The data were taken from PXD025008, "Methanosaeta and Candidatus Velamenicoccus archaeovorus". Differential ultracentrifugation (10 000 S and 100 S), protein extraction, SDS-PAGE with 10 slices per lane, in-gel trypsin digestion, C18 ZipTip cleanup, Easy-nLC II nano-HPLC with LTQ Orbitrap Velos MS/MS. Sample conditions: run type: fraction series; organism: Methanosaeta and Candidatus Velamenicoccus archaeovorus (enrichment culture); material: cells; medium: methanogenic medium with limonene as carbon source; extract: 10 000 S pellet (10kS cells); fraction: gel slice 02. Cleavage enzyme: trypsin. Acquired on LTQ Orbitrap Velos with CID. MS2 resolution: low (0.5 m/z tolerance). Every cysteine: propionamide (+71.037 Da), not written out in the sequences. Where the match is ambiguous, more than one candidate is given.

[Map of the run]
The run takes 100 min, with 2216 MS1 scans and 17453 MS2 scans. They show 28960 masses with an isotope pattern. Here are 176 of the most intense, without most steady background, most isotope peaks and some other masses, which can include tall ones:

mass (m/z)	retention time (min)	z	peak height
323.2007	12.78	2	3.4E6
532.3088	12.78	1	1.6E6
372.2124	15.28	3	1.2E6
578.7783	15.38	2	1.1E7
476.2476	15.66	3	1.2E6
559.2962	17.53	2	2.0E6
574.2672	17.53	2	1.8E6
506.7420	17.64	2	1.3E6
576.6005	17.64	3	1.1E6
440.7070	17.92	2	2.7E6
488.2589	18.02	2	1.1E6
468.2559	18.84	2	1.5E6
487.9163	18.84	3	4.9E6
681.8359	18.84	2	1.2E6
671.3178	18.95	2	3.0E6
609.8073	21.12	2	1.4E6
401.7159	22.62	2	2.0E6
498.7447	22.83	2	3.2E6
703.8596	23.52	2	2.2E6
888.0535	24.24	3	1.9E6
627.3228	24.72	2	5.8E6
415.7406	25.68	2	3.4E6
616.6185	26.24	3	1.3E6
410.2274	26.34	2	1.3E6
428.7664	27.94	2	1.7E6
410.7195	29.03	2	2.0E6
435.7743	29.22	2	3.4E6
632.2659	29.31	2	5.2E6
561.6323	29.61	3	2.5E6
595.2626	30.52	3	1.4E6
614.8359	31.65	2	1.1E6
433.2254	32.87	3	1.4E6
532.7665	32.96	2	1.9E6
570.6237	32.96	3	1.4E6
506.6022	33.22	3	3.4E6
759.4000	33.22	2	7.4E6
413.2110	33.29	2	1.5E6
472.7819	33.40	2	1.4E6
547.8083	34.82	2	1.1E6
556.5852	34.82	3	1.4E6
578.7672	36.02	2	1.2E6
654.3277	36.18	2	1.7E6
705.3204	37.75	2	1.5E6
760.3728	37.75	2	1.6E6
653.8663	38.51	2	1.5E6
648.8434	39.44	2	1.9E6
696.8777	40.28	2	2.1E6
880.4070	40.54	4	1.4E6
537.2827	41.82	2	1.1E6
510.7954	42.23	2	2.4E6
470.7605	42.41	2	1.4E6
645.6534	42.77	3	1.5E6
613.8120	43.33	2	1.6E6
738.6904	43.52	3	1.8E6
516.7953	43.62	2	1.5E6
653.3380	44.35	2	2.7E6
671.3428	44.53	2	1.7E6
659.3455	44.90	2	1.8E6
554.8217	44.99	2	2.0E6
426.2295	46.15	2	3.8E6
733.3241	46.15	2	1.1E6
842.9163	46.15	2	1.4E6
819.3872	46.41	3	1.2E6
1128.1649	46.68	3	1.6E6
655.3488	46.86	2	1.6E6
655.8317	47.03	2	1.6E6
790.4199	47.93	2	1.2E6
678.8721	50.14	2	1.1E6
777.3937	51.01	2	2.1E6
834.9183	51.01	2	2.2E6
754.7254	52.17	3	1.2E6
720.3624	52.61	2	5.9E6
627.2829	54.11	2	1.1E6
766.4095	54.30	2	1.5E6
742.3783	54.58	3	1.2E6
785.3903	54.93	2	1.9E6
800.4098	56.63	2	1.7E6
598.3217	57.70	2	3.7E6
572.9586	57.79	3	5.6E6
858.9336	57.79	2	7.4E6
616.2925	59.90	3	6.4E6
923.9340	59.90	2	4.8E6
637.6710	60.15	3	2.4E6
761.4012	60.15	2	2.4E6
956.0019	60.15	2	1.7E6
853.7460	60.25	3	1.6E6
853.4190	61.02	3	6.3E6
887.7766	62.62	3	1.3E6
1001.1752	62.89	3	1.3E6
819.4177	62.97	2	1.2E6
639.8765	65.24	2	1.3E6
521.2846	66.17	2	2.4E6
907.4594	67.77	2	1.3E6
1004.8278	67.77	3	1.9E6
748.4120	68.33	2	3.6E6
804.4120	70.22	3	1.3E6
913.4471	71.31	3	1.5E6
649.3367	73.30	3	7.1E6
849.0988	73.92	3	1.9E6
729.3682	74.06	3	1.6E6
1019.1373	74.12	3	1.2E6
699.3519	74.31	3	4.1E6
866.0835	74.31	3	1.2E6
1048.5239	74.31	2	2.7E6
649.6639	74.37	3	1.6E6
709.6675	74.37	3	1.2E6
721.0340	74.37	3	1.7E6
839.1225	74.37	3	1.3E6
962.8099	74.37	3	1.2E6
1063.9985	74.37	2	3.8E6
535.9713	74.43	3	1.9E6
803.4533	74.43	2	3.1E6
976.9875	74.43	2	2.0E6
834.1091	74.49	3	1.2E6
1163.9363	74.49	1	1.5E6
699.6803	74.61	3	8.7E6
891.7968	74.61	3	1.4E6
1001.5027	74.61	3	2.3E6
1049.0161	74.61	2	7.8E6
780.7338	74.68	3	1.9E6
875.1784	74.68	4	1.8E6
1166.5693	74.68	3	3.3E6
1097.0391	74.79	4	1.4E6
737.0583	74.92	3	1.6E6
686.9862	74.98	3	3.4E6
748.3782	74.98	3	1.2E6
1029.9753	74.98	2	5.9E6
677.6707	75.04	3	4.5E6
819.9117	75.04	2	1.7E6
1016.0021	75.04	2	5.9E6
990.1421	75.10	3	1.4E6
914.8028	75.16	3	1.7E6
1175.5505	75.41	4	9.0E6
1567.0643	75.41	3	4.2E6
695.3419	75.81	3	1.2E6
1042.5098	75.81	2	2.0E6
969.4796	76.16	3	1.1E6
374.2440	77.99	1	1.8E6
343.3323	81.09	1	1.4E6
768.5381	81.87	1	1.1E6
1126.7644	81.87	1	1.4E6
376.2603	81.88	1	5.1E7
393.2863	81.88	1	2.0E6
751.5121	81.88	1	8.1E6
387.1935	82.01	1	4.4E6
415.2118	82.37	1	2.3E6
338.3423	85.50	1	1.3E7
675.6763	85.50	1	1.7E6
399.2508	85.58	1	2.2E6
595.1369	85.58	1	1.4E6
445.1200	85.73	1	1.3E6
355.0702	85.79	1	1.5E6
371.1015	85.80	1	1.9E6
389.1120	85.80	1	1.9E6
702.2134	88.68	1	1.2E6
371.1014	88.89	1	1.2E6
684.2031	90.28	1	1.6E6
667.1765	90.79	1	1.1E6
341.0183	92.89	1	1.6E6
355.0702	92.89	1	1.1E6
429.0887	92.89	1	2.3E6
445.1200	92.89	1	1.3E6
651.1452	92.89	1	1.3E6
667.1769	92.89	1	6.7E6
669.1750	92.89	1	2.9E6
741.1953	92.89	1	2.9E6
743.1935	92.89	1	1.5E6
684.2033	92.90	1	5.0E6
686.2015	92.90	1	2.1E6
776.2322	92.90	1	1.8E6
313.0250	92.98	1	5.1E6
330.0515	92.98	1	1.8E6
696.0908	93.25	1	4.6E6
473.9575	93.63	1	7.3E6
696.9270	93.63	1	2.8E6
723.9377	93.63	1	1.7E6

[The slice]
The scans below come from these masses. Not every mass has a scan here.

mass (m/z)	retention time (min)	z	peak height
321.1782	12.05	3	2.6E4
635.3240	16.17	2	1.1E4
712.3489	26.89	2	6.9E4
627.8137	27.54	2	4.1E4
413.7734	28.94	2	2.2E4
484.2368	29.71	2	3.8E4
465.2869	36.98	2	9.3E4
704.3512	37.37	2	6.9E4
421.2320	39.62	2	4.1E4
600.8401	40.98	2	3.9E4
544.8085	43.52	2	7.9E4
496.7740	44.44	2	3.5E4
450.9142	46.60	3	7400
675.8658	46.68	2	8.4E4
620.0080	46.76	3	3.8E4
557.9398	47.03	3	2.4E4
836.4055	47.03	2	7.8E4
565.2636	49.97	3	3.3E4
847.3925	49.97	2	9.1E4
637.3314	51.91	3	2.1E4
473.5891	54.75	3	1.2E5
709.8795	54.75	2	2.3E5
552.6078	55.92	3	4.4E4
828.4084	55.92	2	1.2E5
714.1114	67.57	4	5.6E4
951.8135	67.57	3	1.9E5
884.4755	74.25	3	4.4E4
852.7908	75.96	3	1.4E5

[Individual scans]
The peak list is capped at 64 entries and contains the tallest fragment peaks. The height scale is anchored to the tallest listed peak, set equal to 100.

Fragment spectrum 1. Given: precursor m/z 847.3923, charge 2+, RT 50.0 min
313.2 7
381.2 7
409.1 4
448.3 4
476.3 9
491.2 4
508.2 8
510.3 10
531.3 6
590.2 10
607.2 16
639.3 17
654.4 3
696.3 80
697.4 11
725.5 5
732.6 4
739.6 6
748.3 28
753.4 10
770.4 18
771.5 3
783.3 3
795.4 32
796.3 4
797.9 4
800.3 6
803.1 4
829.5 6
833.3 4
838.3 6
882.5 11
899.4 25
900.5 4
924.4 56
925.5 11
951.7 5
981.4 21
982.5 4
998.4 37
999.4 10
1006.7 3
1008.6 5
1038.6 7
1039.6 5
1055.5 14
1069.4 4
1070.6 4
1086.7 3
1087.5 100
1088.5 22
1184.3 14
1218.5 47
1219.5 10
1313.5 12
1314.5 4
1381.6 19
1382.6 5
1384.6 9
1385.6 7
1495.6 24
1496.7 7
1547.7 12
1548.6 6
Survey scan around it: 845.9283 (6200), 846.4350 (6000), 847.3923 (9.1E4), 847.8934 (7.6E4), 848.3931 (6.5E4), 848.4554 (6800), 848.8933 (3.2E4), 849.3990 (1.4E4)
Rank 1: VVNYMYEVGEEAYK [0.99]
Peak labels:
- y9, 1087.5
- y6, 696.3
- y8, 924.4
- y10, 1218.5
- b8, 998.4
- y7, 795.4
- y12++, 748.3
- b7, 899.4
- y12, 1495.6
- y9 iso1, 1088.5
- b8-NH3, 981.4
- y11, 1381.6
- b6, 770.4
- y5, 639.3
- b5, 607.2
- b9, 1055.5
- b13, 1547.7
- b11, 1313.5
- y6 iso1, 697.4
- y8 iso1, 925.5
- b6-NH3, 753.4
- b5-NH3, 590.2
- y4, 510.3
- y10 iso1, 1219.5
- b8 iso1, 999.4
- b4, 476.3
- b12, 1384.6
- b3, 313.2
- y12 iso1, 1496.7
- b12 iso1, 1385.6
- y3, 381.2
- b13 iso1, 1548.6
- y11 iso1, 1382.6
- y7 iso1, 796.3
- y13++, 797.9
- b7 iso1, 900.5
- b11 iso1, 1314.5
- a4, 448.3
- b8-NH3 iso1, 982.5
- y9-H2O, 1069.4
- b6 iso1, 771.5

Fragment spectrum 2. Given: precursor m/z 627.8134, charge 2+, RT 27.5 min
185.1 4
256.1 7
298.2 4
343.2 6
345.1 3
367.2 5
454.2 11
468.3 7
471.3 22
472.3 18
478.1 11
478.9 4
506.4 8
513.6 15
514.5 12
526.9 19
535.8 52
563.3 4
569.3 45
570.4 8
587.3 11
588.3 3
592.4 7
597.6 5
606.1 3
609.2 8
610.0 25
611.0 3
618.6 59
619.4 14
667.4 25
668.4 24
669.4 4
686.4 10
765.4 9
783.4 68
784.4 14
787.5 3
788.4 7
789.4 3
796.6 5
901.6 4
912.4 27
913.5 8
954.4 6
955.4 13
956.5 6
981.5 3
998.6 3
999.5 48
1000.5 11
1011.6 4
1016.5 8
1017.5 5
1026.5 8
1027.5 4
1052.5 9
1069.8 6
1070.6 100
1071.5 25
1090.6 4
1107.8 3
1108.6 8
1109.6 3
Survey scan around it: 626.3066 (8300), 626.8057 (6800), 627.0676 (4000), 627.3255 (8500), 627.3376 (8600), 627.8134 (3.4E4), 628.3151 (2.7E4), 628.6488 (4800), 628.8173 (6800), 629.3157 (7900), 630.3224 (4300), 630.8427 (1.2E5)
Rank 1: AIASEN[Deamidated]VTTGYK [0.99]
Peak labels:
- y10, 1070.6
- y7, 783.4
- precursor-H2O++, 618.6
- y10++, 535.8
- y9, 999.5
- y5, 569.3
- y8, 912.4
- y10 iso1, 1071.5
- y6 or b7-H2O, 668.4
- y10-H2O++, 526.9
- b5, 472.3
- y7 iso1, 784.4
- y9 iso1, 1000.5
- b6, 587.3
- b5-H2O, 454.2
- b7, 686.4
- y10-H2O, 1052.5
- y7-H2O, 765.4
- y8 iso1, 913.5
- y5 iso1, 570.4
- b11, 1108.6
- b3, 256.1
- y4, 468.3
- y11++, 592.4
- b4, 343.2
- y3, 367.2
- b2, 185.1
- b11-H2O, 1090.6
- b11 iso1, 1109.6
- b6 iso1, 588.3
- b8, 787.5
- y9-H2O, 981.5

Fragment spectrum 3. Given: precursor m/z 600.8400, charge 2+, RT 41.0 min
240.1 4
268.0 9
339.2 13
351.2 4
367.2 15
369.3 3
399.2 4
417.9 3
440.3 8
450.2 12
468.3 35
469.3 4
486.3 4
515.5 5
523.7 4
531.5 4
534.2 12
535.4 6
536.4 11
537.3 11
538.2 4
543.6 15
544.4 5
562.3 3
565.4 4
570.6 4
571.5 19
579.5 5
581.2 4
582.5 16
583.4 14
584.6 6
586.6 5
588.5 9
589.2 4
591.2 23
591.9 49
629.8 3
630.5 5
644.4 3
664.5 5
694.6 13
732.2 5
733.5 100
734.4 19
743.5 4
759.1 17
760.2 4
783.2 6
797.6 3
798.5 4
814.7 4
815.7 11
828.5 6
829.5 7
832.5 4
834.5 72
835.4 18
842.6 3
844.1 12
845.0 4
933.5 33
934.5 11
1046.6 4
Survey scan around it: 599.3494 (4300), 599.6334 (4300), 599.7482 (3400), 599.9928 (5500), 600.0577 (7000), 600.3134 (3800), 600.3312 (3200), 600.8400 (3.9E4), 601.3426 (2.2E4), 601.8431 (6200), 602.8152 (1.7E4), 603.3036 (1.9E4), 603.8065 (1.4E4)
Rank 1: GPIVTPVGTGFR [0.99]
Peak labels:
- y7, 733.5
- y8, 834.5
- precursor-H2O++, 591.9
- b5, 468.3
- y9, 933.5
- y7 iso1, 734.4
- y8 iso1, 835.4
- b4 or y7++, 367.2
- a4, 339.2
- b5-H2O, 450.2
- y9 iso1, 934.5
- y5, 537.3
- b3, 268.0
- a5, 440.3
- b7, 664.5
- b5 iso1, 469.3
- y10, 1046.6
- b6, 565.4
- y5 iso1, 538.2

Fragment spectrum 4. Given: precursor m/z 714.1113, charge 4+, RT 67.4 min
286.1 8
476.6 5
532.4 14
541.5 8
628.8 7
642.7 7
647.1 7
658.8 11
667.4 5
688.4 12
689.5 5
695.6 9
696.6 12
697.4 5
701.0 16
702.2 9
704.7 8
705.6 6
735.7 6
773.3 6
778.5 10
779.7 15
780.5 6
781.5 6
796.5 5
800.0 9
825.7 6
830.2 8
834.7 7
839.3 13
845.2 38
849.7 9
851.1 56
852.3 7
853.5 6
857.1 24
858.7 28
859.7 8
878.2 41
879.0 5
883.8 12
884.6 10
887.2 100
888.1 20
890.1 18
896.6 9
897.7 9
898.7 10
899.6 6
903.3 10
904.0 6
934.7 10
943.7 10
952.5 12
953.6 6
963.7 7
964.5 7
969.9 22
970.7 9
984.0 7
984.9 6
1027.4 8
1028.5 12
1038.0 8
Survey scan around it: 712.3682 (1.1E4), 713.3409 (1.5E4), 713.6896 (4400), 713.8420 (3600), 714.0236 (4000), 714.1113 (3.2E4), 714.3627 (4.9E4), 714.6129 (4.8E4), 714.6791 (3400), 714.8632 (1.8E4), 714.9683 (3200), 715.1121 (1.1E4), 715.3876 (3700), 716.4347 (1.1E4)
Rank 1: SVVPGQVISTLGGTFTNNETYDQQGLK [0.99]
Peak labels:
- b18++ or y16++, 887.2
- y7, 851.1
- b18-H2O++ or y16-H2O++, 878.2
- y15++, 858.7
- y13++, 779.7
- y6, 688.4
- y8, 952.5
- y17++, 943.7
- y9++ or b11++, 541.5
- b3, 286.1
- y7 iso1, 852.3
- y8 iso1, 953.6
- b7, 667.4
- y6 iso1, 689.5

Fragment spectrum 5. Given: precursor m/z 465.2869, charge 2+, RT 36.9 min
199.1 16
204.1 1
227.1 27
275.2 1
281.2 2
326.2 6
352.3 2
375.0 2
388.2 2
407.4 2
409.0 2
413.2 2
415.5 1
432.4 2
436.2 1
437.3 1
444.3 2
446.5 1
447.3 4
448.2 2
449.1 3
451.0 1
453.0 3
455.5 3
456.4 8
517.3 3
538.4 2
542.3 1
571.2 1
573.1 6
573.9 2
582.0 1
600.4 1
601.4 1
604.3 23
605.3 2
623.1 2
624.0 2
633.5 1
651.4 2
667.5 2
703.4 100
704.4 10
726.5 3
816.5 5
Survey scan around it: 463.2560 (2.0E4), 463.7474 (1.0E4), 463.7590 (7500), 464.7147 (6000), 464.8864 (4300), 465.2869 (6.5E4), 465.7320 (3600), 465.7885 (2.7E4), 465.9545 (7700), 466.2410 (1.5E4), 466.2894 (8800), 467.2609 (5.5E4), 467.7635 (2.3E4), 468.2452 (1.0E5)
Rank 1: ILVSELAGK [0.99]
Peak labels:
- y7, 703.4
- b2, 227.1
- y6, 604.3
- a2, 199.1
- y7 iso1, 704.4
- precursor-H2O++, 456.4
- b3, 326.2
- y8, 816.5
- y5, 517.3
- b7, 726.5
- y7++, 352.3
- y6 iso1, 605.3

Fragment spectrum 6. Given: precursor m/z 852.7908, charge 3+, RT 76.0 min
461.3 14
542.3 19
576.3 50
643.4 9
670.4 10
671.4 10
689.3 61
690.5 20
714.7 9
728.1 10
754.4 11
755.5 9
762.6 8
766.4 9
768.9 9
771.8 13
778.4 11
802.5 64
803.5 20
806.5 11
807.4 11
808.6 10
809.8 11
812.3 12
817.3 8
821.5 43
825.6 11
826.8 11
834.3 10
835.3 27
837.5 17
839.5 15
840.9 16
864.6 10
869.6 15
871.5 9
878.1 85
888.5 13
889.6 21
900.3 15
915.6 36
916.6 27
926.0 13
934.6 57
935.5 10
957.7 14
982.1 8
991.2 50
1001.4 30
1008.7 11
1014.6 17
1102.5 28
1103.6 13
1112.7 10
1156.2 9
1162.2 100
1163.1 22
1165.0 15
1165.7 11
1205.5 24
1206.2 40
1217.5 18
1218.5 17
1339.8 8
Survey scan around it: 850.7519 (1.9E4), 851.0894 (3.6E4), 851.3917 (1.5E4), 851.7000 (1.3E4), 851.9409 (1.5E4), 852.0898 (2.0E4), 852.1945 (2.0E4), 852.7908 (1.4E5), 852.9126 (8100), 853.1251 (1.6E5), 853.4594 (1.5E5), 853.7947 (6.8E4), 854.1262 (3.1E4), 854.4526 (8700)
Rank 1: NLNSLTCALTDPLDVILIDNLSK [0.99]
Peak labels:
- b21++, 1162.2
- b16++, 878.1
- y7, 802.5
- y6, 689.3
- b17++, 934.6
- b18++, 991.2
- y5, 576.3
- b15++, 821.5
- y8, 915.6
- b9, 1001.4
- b10, 1102.5
- y15++, 835.3
- y7 iso1, 803.5
- y6 iso1, 690.5
- b5, 542.3
- b11, 1217.5
- y9, 1014.6
- b11 iso1, 1218.5
- y4, 461.3
- y17++, 957.7
- b14++, 771.8
- b8, 888.5
- b10 iso1, 1103.6
- y14++, 778.4
- y6-H2O, 671.4
- y13++, 728.1
- y12++, 670.4
- b6, 643.4
- b7, 817.3
- b18-H2O++, 982.1
- y12, 1339.8

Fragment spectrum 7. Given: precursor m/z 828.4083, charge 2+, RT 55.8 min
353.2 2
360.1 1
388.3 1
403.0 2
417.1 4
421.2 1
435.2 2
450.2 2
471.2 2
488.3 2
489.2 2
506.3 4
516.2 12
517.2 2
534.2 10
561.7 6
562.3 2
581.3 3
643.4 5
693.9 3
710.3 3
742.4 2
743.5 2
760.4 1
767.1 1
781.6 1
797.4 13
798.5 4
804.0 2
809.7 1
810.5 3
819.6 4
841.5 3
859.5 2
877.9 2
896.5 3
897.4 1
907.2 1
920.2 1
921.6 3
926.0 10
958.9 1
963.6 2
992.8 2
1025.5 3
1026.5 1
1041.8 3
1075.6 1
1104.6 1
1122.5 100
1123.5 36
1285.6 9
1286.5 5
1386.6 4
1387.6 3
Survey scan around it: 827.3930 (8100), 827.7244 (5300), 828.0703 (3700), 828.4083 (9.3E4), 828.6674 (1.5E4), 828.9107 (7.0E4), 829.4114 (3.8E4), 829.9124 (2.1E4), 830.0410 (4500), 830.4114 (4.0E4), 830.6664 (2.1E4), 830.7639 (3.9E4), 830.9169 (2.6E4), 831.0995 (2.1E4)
Rank 1: LGVTYPEVSEMQFR [0.99]
Peak labels:
- y9, 1122.5
- y9 iso1, 1123.5
- y6, 797.4
- b5-H2O, 516.2
- b5, 534.2
- y10, 1285.6
- y9++, 561.7
- y10 iso1, 1286.5
- y10++, 643.4
- a5, 506.3
- precursor-H2O++, 819.6
- y6 iso1, 798.5
- y11, 1386.6
- y7, 896.5
- y5, 710.3
- y11++, 693.9
- y4, 581.3
- y8, 1025.5
- y11 iso1, 1387.6
- b8-H2O, 841.5
- b8, 859.5
- b7-H2O, 742.4
- b5-H2O iso1, 517.2
- y3, 450.2
- b7, 760.4
- y8 iso1, 1026.5
- y7 iso1, 897.4

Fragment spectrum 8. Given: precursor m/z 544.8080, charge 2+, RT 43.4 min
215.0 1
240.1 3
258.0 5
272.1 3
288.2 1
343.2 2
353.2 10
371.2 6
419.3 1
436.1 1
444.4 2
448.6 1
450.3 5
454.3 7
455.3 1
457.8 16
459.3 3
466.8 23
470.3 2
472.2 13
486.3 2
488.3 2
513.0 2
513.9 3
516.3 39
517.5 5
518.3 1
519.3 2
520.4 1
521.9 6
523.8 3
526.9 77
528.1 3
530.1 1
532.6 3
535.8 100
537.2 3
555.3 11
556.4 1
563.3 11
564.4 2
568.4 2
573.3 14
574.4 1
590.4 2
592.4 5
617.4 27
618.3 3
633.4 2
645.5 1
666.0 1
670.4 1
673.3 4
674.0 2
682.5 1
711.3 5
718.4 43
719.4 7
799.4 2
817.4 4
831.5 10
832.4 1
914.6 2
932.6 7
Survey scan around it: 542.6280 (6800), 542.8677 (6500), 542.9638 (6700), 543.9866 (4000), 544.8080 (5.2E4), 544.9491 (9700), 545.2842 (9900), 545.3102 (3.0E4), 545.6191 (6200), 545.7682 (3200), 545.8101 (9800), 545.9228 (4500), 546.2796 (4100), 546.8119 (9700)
Rank 1: GVTLTTPFPR [0.99]
Peak labels:
- precursor-H2O++, 535.8
- y6, 718.4
- y4, 516.3
- y5, 617.4
- y8++, 466.8
- y8-H2O++, 457.8
- b6, 573.3
- b5, 472.2
- b6-H2O, 555.3
- b4-H2O, 353.2
- y7, 831.5
- b5-H2O, 454.3
- y6 iso1, 719.4
- y8, 932.6
- b4, 371.2
- b3, 258.0
- y4 iso1, 517.5
- b8, 817.4
- b3-H2O, 240.1
- y5 iso1, 618.3
- y2, 272.1
- y7 iso1, 832.4
- b6-H2O iso1, 556.4
- b5-H2O iso1, 455.3
- b6 iso1, 574.4

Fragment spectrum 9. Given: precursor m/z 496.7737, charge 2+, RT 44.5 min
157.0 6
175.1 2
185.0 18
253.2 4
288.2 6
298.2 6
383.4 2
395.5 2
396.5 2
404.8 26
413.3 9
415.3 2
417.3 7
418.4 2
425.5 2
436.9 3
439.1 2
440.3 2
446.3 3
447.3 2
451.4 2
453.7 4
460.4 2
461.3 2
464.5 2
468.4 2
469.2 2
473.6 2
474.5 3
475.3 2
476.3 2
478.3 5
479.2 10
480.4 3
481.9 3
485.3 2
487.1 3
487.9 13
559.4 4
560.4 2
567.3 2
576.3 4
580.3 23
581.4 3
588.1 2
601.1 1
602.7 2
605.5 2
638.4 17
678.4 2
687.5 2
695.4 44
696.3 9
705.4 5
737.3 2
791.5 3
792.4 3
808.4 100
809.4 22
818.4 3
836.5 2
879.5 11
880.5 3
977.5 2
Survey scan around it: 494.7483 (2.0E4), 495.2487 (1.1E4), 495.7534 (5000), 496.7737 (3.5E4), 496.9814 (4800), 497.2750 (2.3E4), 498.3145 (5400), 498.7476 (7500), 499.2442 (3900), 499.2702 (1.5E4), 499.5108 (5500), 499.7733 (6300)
Rank 1: LALDYEIR [0.99]
Peak labels:
- y6, 808.4
- y5, 695.4
- y6++, 404.8
- y4, 580.3
- y6 iso1, 809.4
- b2, 185.0
- precursor-H2O++, 487.9
- y7, 879.5
- b4, 413.3
- y5 iso1, 696.3
- y3, 417.3
- b3, 298.2
- y2, 288.2
- b6, 705.4
- b5, 576.3
- y4 iso1, 581.4
- b7, 818.4
- y6-NH3, 791.5
- y7 iso1, 880.5
- y7++, 440.3
- y1, 175.1
- y3 iso1, 418.4

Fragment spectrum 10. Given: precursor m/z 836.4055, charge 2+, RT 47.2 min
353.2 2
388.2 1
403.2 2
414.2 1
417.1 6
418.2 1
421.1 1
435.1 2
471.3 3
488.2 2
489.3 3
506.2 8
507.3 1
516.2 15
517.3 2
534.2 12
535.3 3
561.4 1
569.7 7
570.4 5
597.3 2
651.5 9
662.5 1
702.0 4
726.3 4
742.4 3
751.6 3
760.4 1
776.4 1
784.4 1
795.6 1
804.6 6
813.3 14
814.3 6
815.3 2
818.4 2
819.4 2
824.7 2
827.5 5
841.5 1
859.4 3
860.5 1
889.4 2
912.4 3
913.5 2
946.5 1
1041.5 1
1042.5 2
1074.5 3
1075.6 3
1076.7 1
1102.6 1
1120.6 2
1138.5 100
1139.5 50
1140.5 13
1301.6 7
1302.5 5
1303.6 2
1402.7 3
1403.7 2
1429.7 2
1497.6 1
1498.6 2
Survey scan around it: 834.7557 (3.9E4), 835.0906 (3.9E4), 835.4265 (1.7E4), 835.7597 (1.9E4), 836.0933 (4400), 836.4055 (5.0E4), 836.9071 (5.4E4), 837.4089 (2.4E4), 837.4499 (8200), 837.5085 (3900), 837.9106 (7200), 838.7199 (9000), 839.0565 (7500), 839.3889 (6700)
Compared with scan 7, this peptide measures about 15.99 Da heavier. Recurring here: scan 7's b5 and b8. Moved by the same mass: that scan's y4 to 597.3, y5 to 726.3, y6 to 813.3, y7 to 912.4, y9 to 1138.5.
Rank 1: LGVTYPEVSEM[Oxidation]QFR [0.99]
Peak labels:
- y9, 1138.5
- y9 iso1, 1139.5
- b5-H2O, 516.2
- y6, 813.3
- b5, 534.2
- y10++, 651.5
- a5, 506.2
- y9++, 569.7
- y10, 1301.6
- y6 iso1, 814.3
- precursor-H2O++, 827.5
- y10 iso1, 1302.5
- y5, 726.3
- b10, 1075.6
- y7, 912.4
- b7-H2O, 742.4
- b5 iso1, 535.3
- b8, 859.4
- y11, 1402.7
- y4, 597.3
- y11 iso1, 1403.7
- b13 iso1, 1498.6
- y7 iso1, 913.5
- b13, 1497.6
- b10 iso1, 1076.7
- b8 iso1, 860.5

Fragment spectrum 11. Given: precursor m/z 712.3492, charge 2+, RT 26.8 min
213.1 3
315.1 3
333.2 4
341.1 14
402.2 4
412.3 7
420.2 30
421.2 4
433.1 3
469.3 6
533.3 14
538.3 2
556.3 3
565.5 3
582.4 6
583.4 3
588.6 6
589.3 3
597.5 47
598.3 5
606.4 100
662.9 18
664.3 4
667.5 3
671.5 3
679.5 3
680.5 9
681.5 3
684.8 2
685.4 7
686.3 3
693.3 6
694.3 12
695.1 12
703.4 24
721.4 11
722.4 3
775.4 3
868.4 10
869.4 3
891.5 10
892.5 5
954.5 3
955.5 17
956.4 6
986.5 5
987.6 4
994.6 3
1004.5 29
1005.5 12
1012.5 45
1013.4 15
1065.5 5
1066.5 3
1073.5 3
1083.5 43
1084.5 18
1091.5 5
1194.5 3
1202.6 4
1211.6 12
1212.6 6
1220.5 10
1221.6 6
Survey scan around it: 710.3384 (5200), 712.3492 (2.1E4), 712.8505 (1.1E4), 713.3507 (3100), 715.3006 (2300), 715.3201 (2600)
Rank 1: VIQAGSM[Oxidation]GMISEGK [0.99]
Peak labels:
- y12++, 606.4
- y12-H2O++, 597.5
- y10, 1012.5
- y11, 1083.5
- y4, 420.2
- b10, 1004.5
- y11 iso1, 1084.5
- y13++, 662.9
- y9, 955.5
- y10 iso1, 1013.4
- b3, 341.1
- y5, 533.3
- y12, 1211.6
- b10 iso1, 1005.5
- y7, 721.4
- y8, 868.4
- b9, 891.5
- b12, 1220.5
- b4, 412.3
- b7-H2O, 685.4
- y12 iso1, 1212.6
- b12 iso1, 1221.6
- y9 iso1, 956.4
- b5, 469.3
- b9 iso1, 892.5
- b11, 1091.5
- b10-H2O, 986.5
- y11-H2O, 1065.5
- y4 iso1, 421.2
- y3, 333.2
- y6, 664.3
- b12-H2O, 1202.6
- y4-H2O, 402.2
- b6, 556.3
- b11-H2O, 1073.5
- y7 iso1, 722.4
- y8 iso1, 869.4
- y12-NH3, 1194.5
- b2, 213.1
- y3-H2O, 315.1
- b6-H2O, 538.3

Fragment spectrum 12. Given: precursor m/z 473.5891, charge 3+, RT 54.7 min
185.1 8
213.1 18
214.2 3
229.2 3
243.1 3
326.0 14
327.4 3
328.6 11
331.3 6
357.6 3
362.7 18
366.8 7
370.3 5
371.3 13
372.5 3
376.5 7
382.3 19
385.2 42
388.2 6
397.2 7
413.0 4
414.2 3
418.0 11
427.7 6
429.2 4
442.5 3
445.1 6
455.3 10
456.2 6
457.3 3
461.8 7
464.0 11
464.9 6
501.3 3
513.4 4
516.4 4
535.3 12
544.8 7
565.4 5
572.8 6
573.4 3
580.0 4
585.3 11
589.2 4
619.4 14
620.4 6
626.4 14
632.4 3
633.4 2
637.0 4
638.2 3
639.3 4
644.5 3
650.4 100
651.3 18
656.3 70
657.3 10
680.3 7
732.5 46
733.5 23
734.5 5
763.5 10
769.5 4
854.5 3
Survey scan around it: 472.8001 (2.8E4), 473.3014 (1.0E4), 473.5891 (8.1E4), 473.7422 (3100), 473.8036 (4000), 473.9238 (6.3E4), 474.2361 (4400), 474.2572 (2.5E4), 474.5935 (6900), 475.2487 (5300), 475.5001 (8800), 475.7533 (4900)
Rank 1: IEEVNAIDFIQK [0.99]
Peak labels:
- y5, 650.4
- b6, 656.3
- b7++, 385.2
- y6++, 382.3
- y5 iso1, 651.3
- y3-NH3, 371.3
- y4, 535.3
- b5, 585.3
- b6++, 328.6
- y7++, 418.0
- y6, 763.5
- b6 iso1, 657.3
- b10++, 572.8
- y3, 388.2
- b7, 769.5
- y3-NH3 iso1, 372.5
- b2, 243.1

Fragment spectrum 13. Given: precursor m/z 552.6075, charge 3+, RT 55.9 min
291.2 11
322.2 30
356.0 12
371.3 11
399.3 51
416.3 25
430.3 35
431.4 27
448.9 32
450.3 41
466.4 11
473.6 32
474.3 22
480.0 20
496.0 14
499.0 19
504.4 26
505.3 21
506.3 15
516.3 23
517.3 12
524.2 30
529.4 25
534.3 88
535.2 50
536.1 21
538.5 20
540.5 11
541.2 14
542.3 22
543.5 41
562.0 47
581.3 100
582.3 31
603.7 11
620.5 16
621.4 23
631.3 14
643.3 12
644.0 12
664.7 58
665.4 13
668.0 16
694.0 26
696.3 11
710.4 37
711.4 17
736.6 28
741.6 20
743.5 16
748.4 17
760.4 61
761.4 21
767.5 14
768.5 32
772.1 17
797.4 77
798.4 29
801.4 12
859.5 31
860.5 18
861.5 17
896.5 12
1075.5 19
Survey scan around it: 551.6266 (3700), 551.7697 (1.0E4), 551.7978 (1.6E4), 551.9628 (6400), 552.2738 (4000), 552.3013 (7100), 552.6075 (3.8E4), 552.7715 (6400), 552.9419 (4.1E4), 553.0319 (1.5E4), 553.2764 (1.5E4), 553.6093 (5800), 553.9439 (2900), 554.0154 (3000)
The same neutral mass as scan 7, at another charge and at about the same time. Shared peaks include that scan's y3, y4, y5, y6, y7, y9++, y10++ and y11++.
Rank 1: LGVTYPEVSEMQFR [0.99]
Peak labels:
- y4, 581.3
- b5, 534.3
- y6, 797.4
- b7, 760.4
- y6++, 399.3
- y9++, 562.0
- y3, 450.3
- y5, 710.4
- b8++, 430.3
- b9++, 473.6
- y7++, 448.9
- y4 iso1, 582.3
- b8, 859.5
- y2, 322.2
- y6 iso1, 798.4
- y11++, 694.0
- b10-H2O++, 529.4
- b5-H2O, 516.3
- b7 iso1, 761.4
- b13++, 741.6
- b10++, 538.5
- b10, 1075.5
- b8 iso1, 860.5
- y5 iso1, 711.4
- y13++, 772.1
- y12++, 743.5
- b12++, 668.0
- b6, 631.3
- y7, 896.5
- y10++, 643.3
- y4++, 291.2
- b11++, 603.7
- b4, 371.3

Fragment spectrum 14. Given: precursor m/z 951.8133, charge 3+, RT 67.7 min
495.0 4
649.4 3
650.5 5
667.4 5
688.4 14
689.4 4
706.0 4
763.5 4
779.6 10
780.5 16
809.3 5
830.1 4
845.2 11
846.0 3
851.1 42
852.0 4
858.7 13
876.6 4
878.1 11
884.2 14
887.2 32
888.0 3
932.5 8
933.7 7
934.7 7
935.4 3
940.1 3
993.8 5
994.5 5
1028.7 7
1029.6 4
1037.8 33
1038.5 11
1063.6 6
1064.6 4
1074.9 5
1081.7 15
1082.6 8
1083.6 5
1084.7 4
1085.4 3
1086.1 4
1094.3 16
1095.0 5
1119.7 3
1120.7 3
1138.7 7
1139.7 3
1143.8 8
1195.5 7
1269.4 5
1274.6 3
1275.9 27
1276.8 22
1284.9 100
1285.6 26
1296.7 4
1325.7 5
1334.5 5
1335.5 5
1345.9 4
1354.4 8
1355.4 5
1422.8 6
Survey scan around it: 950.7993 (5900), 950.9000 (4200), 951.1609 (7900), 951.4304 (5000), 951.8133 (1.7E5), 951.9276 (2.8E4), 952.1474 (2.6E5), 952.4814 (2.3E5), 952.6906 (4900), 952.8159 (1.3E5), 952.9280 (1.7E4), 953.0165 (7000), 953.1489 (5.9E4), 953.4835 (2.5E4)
The same neutral mass as scan 4, in a different charge state and at about the same time. The peaks in common include that scan's b7, y6, y13++ and y15++.
Rank 1: SVVPGQVISTLGGTFTNNETYDQQGLK [0.99]
Peak labels:
- y24++, 1284.9
- y19++, 1037.8
- b18++ or y16++, 887.2
- y20++, 1094.3
- b8, 780.5
- b11, 1081.7
- y6, 688.4
- y15++, 858.7
- b18-H2O++ or y16-H2O++, 878.1
- y13++, 779.6
- b11 iso1, 1082.6
- b26++, 1354.4
- y21++, 1143.8
- y10, 1195.5
- b12, 1138.7
- b7, 667.4
- b8-NH3, 763.5
- b14, 1296.7
- y6 iso1, 689.4
- b12-H2O, 1120.7
- b12 iso1, 1139.7

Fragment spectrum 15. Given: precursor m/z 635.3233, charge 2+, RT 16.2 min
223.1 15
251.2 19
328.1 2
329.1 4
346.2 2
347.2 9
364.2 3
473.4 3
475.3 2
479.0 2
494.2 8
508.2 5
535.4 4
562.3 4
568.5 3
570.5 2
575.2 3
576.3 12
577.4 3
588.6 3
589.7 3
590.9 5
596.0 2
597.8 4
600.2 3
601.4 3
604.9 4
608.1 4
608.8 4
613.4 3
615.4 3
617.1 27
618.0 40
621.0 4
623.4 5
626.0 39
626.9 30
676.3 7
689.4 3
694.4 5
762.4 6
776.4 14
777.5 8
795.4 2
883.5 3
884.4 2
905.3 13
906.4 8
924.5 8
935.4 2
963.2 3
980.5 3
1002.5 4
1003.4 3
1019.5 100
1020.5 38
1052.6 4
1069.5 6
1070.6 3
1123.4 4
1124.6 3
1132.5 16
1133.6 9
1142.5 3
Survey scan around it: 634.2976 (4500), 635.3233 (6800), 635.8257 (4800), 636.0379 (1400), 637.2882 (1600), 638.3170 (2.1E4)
Rank 1: HINESITEQAK [0.99]
Peak labels:
- y9, 1019.5
- precursor-H2O++, 626.0
- y9 iso1, 1020.5
- b2, 251.2
- y10, 1132.5
- a2, 223.1
- y7, 776.4
- y8, 905.3
- y5, 576.3
- b3-H2O, 347.2
- y10 iso1, 1133.6
- b8, 924.5
- b4, 494.2
- b6-H2O, 676.3
- b6, 694.4
- b10, 1123.4
- y9-NH3, 1002.5
- b9, 1052.6
- y3-NH3, 329.1
- b10 iso1, 1124.6
- y6, 689.4
- y5 iso1, 577.4
- y3-H2O, 328.1
- b7, 795.4
- y3, 346.2
- y4, 475.3

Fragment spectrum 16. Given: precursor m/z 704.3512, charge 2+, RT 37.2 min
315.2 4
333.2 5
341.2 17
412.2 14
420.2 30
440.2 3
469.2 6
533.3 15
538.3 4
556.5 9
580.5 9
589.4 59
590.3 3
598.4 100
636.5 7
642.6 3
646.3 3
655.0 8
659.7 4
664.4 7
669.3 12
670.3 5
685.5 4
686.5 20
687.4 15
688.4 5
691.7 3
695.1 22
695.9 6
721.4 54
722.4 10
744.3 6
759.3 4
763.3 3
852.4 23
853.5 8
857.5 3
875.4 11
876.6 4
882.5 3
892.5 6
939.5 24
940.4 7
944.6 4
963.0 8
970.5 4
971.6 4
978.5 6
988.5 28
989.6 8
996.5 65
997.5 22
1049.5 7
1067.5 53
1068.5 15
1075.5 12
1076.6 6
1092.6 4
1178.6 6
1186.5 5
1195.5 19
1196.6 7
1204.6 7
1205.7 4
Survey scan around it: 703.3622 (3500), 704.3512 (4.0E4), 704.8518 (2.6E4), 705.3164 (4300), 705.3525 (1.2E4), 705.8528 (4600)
Relative to scan 11, this peptide measures about 16.00 Da lighter. Shared peaks include that scan's b4, b5, b6, y3, y4, y5, y6 and y7. Shifted by that mass: that scan's b9 to 875.4, b10 to 988.5, b11 to 1075.5, b12 to 1204.6, y8 to 852.4.
Rank 1: VIQAGSMGMISEGK [0.99]
Peak labels:
- y12++, 598.4
- y10, 996.5
- y12-H2O++, 589.4
- y7, 721.4
- y11, 1067.5
- y4, 420.2
- b10, 988.5
- y9, 939.5
- y8, 852.4
- y10 iso1, 997.5
- y12, 1195.5
- b3, 341.2
- y11 iso1, 1068.5
- y5, 533.3
- b4, 412.2
- b7-H2O, 669.3
- b11, 1075.5
- b9, 875.4
- y7 iso1, 722.4
- b6, 556.5
- b10 iso1, 989.6
- y13++, 655.0
- y8 iso1, 853.5
- y12 iso1, 1196.6
- b12, 1204.6
- y6, 664.4
- y9 iso1, 940.4
- y11-H2O, 1049.5
- y10-H2O, 978.5
- b11 iso1, 1076.6
- b5, 469.2
- b8, 744.3
- y3, 333.2
- b12-H2O, 1186.5
- b9 iso1, 876.6
- b10-H2O, 970.5
- y3-H2O, 315.2
- b12 iso1, 1205.7
- b6-H2O, 538.3
- b9-H2O, 857.5

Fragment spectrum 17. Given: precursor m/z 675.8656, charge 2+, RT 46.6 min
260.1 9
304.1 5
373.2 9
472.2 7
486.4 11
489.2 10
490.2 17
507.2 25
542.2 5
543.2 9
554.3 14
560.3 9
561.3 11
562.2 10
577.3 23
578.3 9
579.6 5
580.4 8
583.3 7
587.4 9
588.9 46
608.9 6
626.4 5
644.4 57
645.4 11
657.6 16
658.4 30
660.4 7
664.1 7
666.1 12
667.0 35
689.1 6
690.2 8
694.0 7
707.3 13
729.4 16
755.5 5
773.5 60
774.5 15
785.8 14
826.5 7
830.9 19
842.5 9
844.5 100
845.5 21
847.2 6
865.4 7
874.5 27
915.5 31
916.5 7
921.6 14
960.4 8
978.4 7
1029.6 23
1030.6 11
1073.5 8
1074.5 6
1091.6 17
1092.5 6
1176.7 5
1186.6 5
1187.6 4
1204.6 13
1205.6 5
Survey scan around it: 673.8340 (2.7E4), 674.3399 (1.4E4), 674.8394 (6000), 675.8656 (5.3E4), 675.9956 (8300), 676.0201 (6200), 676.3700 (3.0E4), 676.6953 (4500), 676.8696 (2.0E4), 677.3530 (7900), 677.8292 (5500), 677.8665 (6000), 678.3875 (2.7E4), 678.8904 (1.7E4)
Rank 1: SSFNAAEGTLILK [0.99]
Peak labels:
- y8, 844.5
- y7, 773.5
- y6, 644.4
- y11++, 588.9
- precursor-H2O++, 667.0
- y9, 915.5
- b5, 507.2
- y10, 1029.6
- y8 iso1, 845.5
- b11, 1091.6
- b5-NH3, 490.2
- y7 iso1, 774.5
- b7, 707.3
- b12, 1204.6
- y4, 486.4
- b6-NH3, 561.3
- y6 iso1, 645.4
- y10 iso1, 1030.6
- b5-H2O, 489.2
- b6-H2O, 560.3
- b6, 578.3
- y5, 587.4
- y3, 373.2
- y2, 260.1
- b10-H2O, 960.4
- b7-NH3, 690.2
- b11-H2O, 1073.5
- b9, 865.4
- y8-H2O, 826.5
- y9 iso1, 916.5
- b10, 978.4
- b11 iso1, 1092.5
- b3-H2O, 304.1
- b12 iso1, 1205.6
- y7-H2O, 755.5
- b12-H2O, 1186.6
- y6-H2O, 626.4

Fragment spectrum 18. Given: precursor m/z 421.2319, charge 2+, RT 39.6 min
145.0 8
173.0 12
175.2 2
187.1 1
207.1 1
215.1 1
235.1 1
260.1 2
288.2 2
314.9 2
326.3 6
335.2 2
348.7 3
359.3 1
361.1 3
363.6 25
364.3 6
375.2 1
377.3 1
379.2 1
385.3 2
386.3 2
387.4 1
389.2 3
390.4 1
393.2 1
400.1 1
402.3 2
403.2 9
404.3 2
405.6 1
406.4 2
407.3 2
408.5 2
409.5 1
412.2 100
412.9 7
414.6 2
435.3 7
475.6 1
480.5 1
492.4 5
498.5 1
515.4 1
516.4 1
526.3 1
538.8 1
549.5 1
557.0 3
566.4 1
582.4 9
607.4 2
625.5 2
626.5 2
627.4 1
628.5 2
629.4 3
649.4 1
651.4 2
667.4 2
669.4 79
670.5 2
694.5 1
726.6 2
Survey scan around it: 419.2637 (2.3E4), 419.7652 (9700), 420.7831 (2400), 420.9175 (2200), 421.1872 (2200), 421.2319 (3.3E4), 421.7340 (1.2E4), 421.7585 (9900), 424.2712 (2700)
Rank 1: TASFFIR [0.99]
Peak labels:
- precursor-H2O++, 412.2
- y5, 669.4
- b2, 173.0
- y4, 582.4
- a2, 145.0
- y3, 435.3
- b4-H2O, 389.2
- y5++, 335.2
- y5-H2O, 651.4
- y1, 175.2
- b3, 260.1
- y5 iso1, 670.5

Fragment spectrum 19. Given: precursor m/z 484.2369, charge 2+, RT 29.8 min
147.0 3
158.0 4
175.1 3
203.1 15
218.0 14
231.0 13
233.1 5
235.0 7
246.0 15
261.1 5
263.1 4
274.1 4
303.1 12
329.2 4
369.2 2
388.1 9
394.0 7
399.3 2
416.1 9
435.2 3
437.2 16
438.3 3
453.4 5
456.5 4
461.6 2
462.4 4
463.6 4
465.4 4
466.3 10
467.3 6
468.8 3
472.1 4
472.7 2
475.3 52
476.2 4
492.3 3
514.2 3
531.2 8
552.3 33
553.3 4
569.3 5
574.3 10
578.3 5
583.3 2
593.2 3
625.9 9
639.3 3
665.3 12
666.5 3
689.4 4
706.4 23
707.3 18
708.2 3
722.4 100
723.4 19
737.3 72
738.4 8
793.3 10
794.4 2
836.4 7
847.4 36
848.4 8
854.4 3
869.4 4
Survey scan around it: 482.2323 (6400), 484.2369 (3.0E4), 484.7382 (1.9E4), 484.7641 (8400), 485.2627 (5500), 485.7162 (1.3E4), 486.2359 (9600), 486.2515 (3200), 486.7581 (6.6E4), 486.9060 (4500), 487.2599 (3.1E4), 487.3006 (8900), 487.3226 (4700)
Rank 1: CAGLDYVR [0.99]
Peak labels:
- y6, 722.4
- precursor-H2O++, 475.3
- y4, 552.3
- y6 iso1, 723.4
- y3, 437.2
- b2, 246.0
- a2, 218.0
- b3, 303.1
- y5, 665.3
- y7 or b7, 793.3
- b4, 416.1
- b5, 531.2
- y4 iso1, 553.3
- y2, 274.1
- y1-NH3, 158.0
- y1, 175.1
- y3 iso1, 438.3
- y5 iso1, 666.5
- a1, 147.0

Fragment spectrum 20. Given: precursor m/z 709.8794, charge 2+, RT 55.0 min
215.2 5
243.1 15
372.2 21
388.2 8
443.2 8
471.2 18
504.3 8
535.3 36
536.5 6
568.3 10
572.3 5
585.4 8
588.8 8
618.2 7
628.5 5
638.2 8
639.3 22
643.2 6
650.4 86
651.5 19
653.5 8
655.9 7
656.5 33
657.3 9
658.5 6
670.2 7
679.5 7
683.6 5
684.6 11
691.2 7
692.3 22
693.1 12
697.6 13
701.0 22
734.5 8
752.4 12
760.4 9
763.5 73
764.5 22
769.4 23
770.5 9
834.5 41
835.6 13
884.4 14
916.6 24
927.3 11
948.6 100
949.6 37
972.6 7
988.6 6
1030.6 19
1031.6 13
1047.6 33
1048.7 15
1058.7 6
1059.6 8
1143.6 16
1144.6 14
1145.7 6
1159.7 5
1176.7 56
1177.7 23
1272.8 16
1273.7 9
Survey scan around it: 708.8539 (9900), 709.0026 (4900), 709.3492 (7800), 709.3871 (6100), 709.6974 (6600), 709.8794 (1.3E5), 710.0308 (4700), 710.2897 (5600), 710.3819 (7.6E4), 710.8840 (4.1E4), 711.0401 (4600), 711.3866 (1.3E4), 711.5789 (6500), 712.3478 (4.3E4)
The same neutral mass as scan 12, at another charge and at about the same time. The peaks in common include scan 12's b2, b5, b6, b7, y3, y4, y5 and y6.
Rank 1: IEEVNAIDFIQK [0.99]
Peak labels:
- y8, 948.6
- y5, 650.4
- y6, 763.5
- y10, 1176.7
- y7, 834.5
- y8 iso1, 949.6
- y4, 535.3
- y9, 1047.6
- b6, 656.5
- y10 iso1, 1177.7
- b7, 769.4
- y6 iso1, 764.5
- precursor-H2O++, 701.0
- b6-NH3, 639.3
- b3, 372.2
- y9-NH3, 1030.6
- y5 iso1, 651.5
- b4, 471.2
- b11, 1272.8
- y9 iso1, 1048.7
- b2, 243.1
- b8, 884.4
- b9, 1031.6
- y7 iso1, 835.6
- b7-NH3, 752.4
- b5-NH3, 568.3
- b7 iso1, 770.5
- b6 iso1, 657.3
- b11 iso1, 1273.7
- y10++, 588.8
- y11++, 653.5
- y3, 388.2
- b5, 585.4
- a4, 443.2
- b6-H2O, 638.2
- y10-NH3, 1159.7
- a2, 215.2

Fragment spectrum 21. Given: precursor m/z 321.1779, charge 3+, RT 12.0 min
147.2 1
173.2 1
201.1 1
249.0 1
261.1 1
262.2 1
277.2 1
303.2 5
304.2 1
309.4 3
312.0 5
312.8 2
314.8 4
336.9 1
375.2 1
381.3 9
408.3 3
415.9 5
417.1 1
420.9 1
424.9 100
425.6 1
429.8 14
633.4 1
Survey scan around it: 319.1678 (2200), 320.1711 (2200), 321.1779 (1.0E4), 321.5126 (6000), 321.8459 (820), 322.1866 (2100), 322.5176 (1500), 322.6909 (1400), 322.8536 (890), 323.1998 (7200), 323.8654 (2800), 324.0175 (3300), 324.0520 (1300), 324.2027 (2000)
Rank 1: LSKEEIDK [0.99]
Peak labels:
- y7++, 424.9
- y6++, 381.3
- y7-H2O++, 415.9
- b7++, 408.3

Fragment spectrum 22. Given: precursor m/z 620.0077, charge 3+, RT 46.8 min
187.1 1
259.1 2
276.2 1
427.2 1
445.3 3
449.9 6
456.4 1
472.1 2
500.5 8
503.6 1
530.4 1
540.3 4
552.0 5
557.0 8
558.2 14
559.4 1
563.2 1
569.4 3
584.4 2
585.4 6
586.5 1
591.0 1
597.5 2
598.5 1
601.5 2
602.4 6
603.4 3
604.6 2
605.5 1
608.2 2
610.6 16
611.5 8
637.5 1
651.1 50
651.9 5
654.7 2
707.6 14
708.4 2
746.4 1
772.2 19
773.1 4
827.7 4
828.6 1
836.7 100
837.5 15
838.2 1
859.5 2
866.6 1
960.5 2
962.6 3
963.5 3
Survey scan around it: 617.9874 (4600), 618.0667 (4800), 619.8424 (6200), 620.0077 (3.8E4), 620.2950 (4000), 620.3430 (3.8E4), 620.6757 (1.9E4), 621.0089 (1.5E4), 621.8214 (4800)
Rank 1: SVEELGMITGQKPVITR [0.99]
Peak labels:
- y15++, 836.7
- y12++, 651.1
- y14++, 772.2
- b5, 558.2
- y13++, 707.6
- y10++, 557.0
- y5, 585.4
- y8++, 449.9
- y15-H2O++, 827.7
- b5-H2O, 540.3
- b4, 445.3
- b5 iso1, 559.4
- y5 iso1, 586.5

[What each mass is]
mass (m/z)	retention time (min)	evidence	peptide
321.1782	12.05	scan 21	LSKEEIDK
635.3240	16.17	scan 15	HINESITEQAK
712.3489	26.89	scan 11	VIQAGSM[Oxidation]GMISEGK
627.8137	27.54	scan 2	AIASEN[Deamidated]VTTGYK
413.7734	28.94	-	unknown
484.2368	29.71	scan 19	CAGLDYVR
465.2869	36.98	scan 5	ILVSELAGK
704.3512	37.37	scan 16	VIQAGSMGMISEGK
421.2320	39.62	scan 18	TASFFIR
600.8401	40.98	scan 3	GPIVTPVGTGFR
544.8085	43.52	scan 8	GVTLTTPFPR
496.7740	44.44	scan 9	LALDYEIR
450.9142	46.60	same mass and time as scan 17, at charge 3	SSFNAAEGTLILK
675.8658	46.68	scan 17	SSFNAAEGTLILK
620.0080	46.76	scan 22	SVEELGMITGQKPVITR
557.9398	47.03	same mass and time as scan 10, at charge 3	LGVTYPEVSEM[Oxidation]QFR
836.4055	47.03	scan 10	LGVTYPEVSEM[Oxidation]QFR
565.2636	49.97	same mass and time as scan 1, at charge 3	VVNYMYEVGEEAYK
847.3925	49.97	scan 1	VVNYMYEVGEEAYK
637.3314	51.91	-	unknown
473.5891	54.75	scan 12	IEEVNAIDFIQK
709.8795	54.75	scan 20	IEEVNAIDFIQK
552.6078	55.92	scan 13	LGVTYPEVSEMQFR
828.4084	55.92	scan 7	LGVTYPEVSEMQFR
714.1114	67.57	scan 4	SVVPGQVISTLGGTFTNNETYDQQGLK
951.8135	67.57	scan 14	SVVPGQVISTLGGTFTNNETYDQQGLK
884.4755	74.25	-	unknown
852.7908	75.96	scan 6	NLNSLTCALTDPLDVILIDNLSK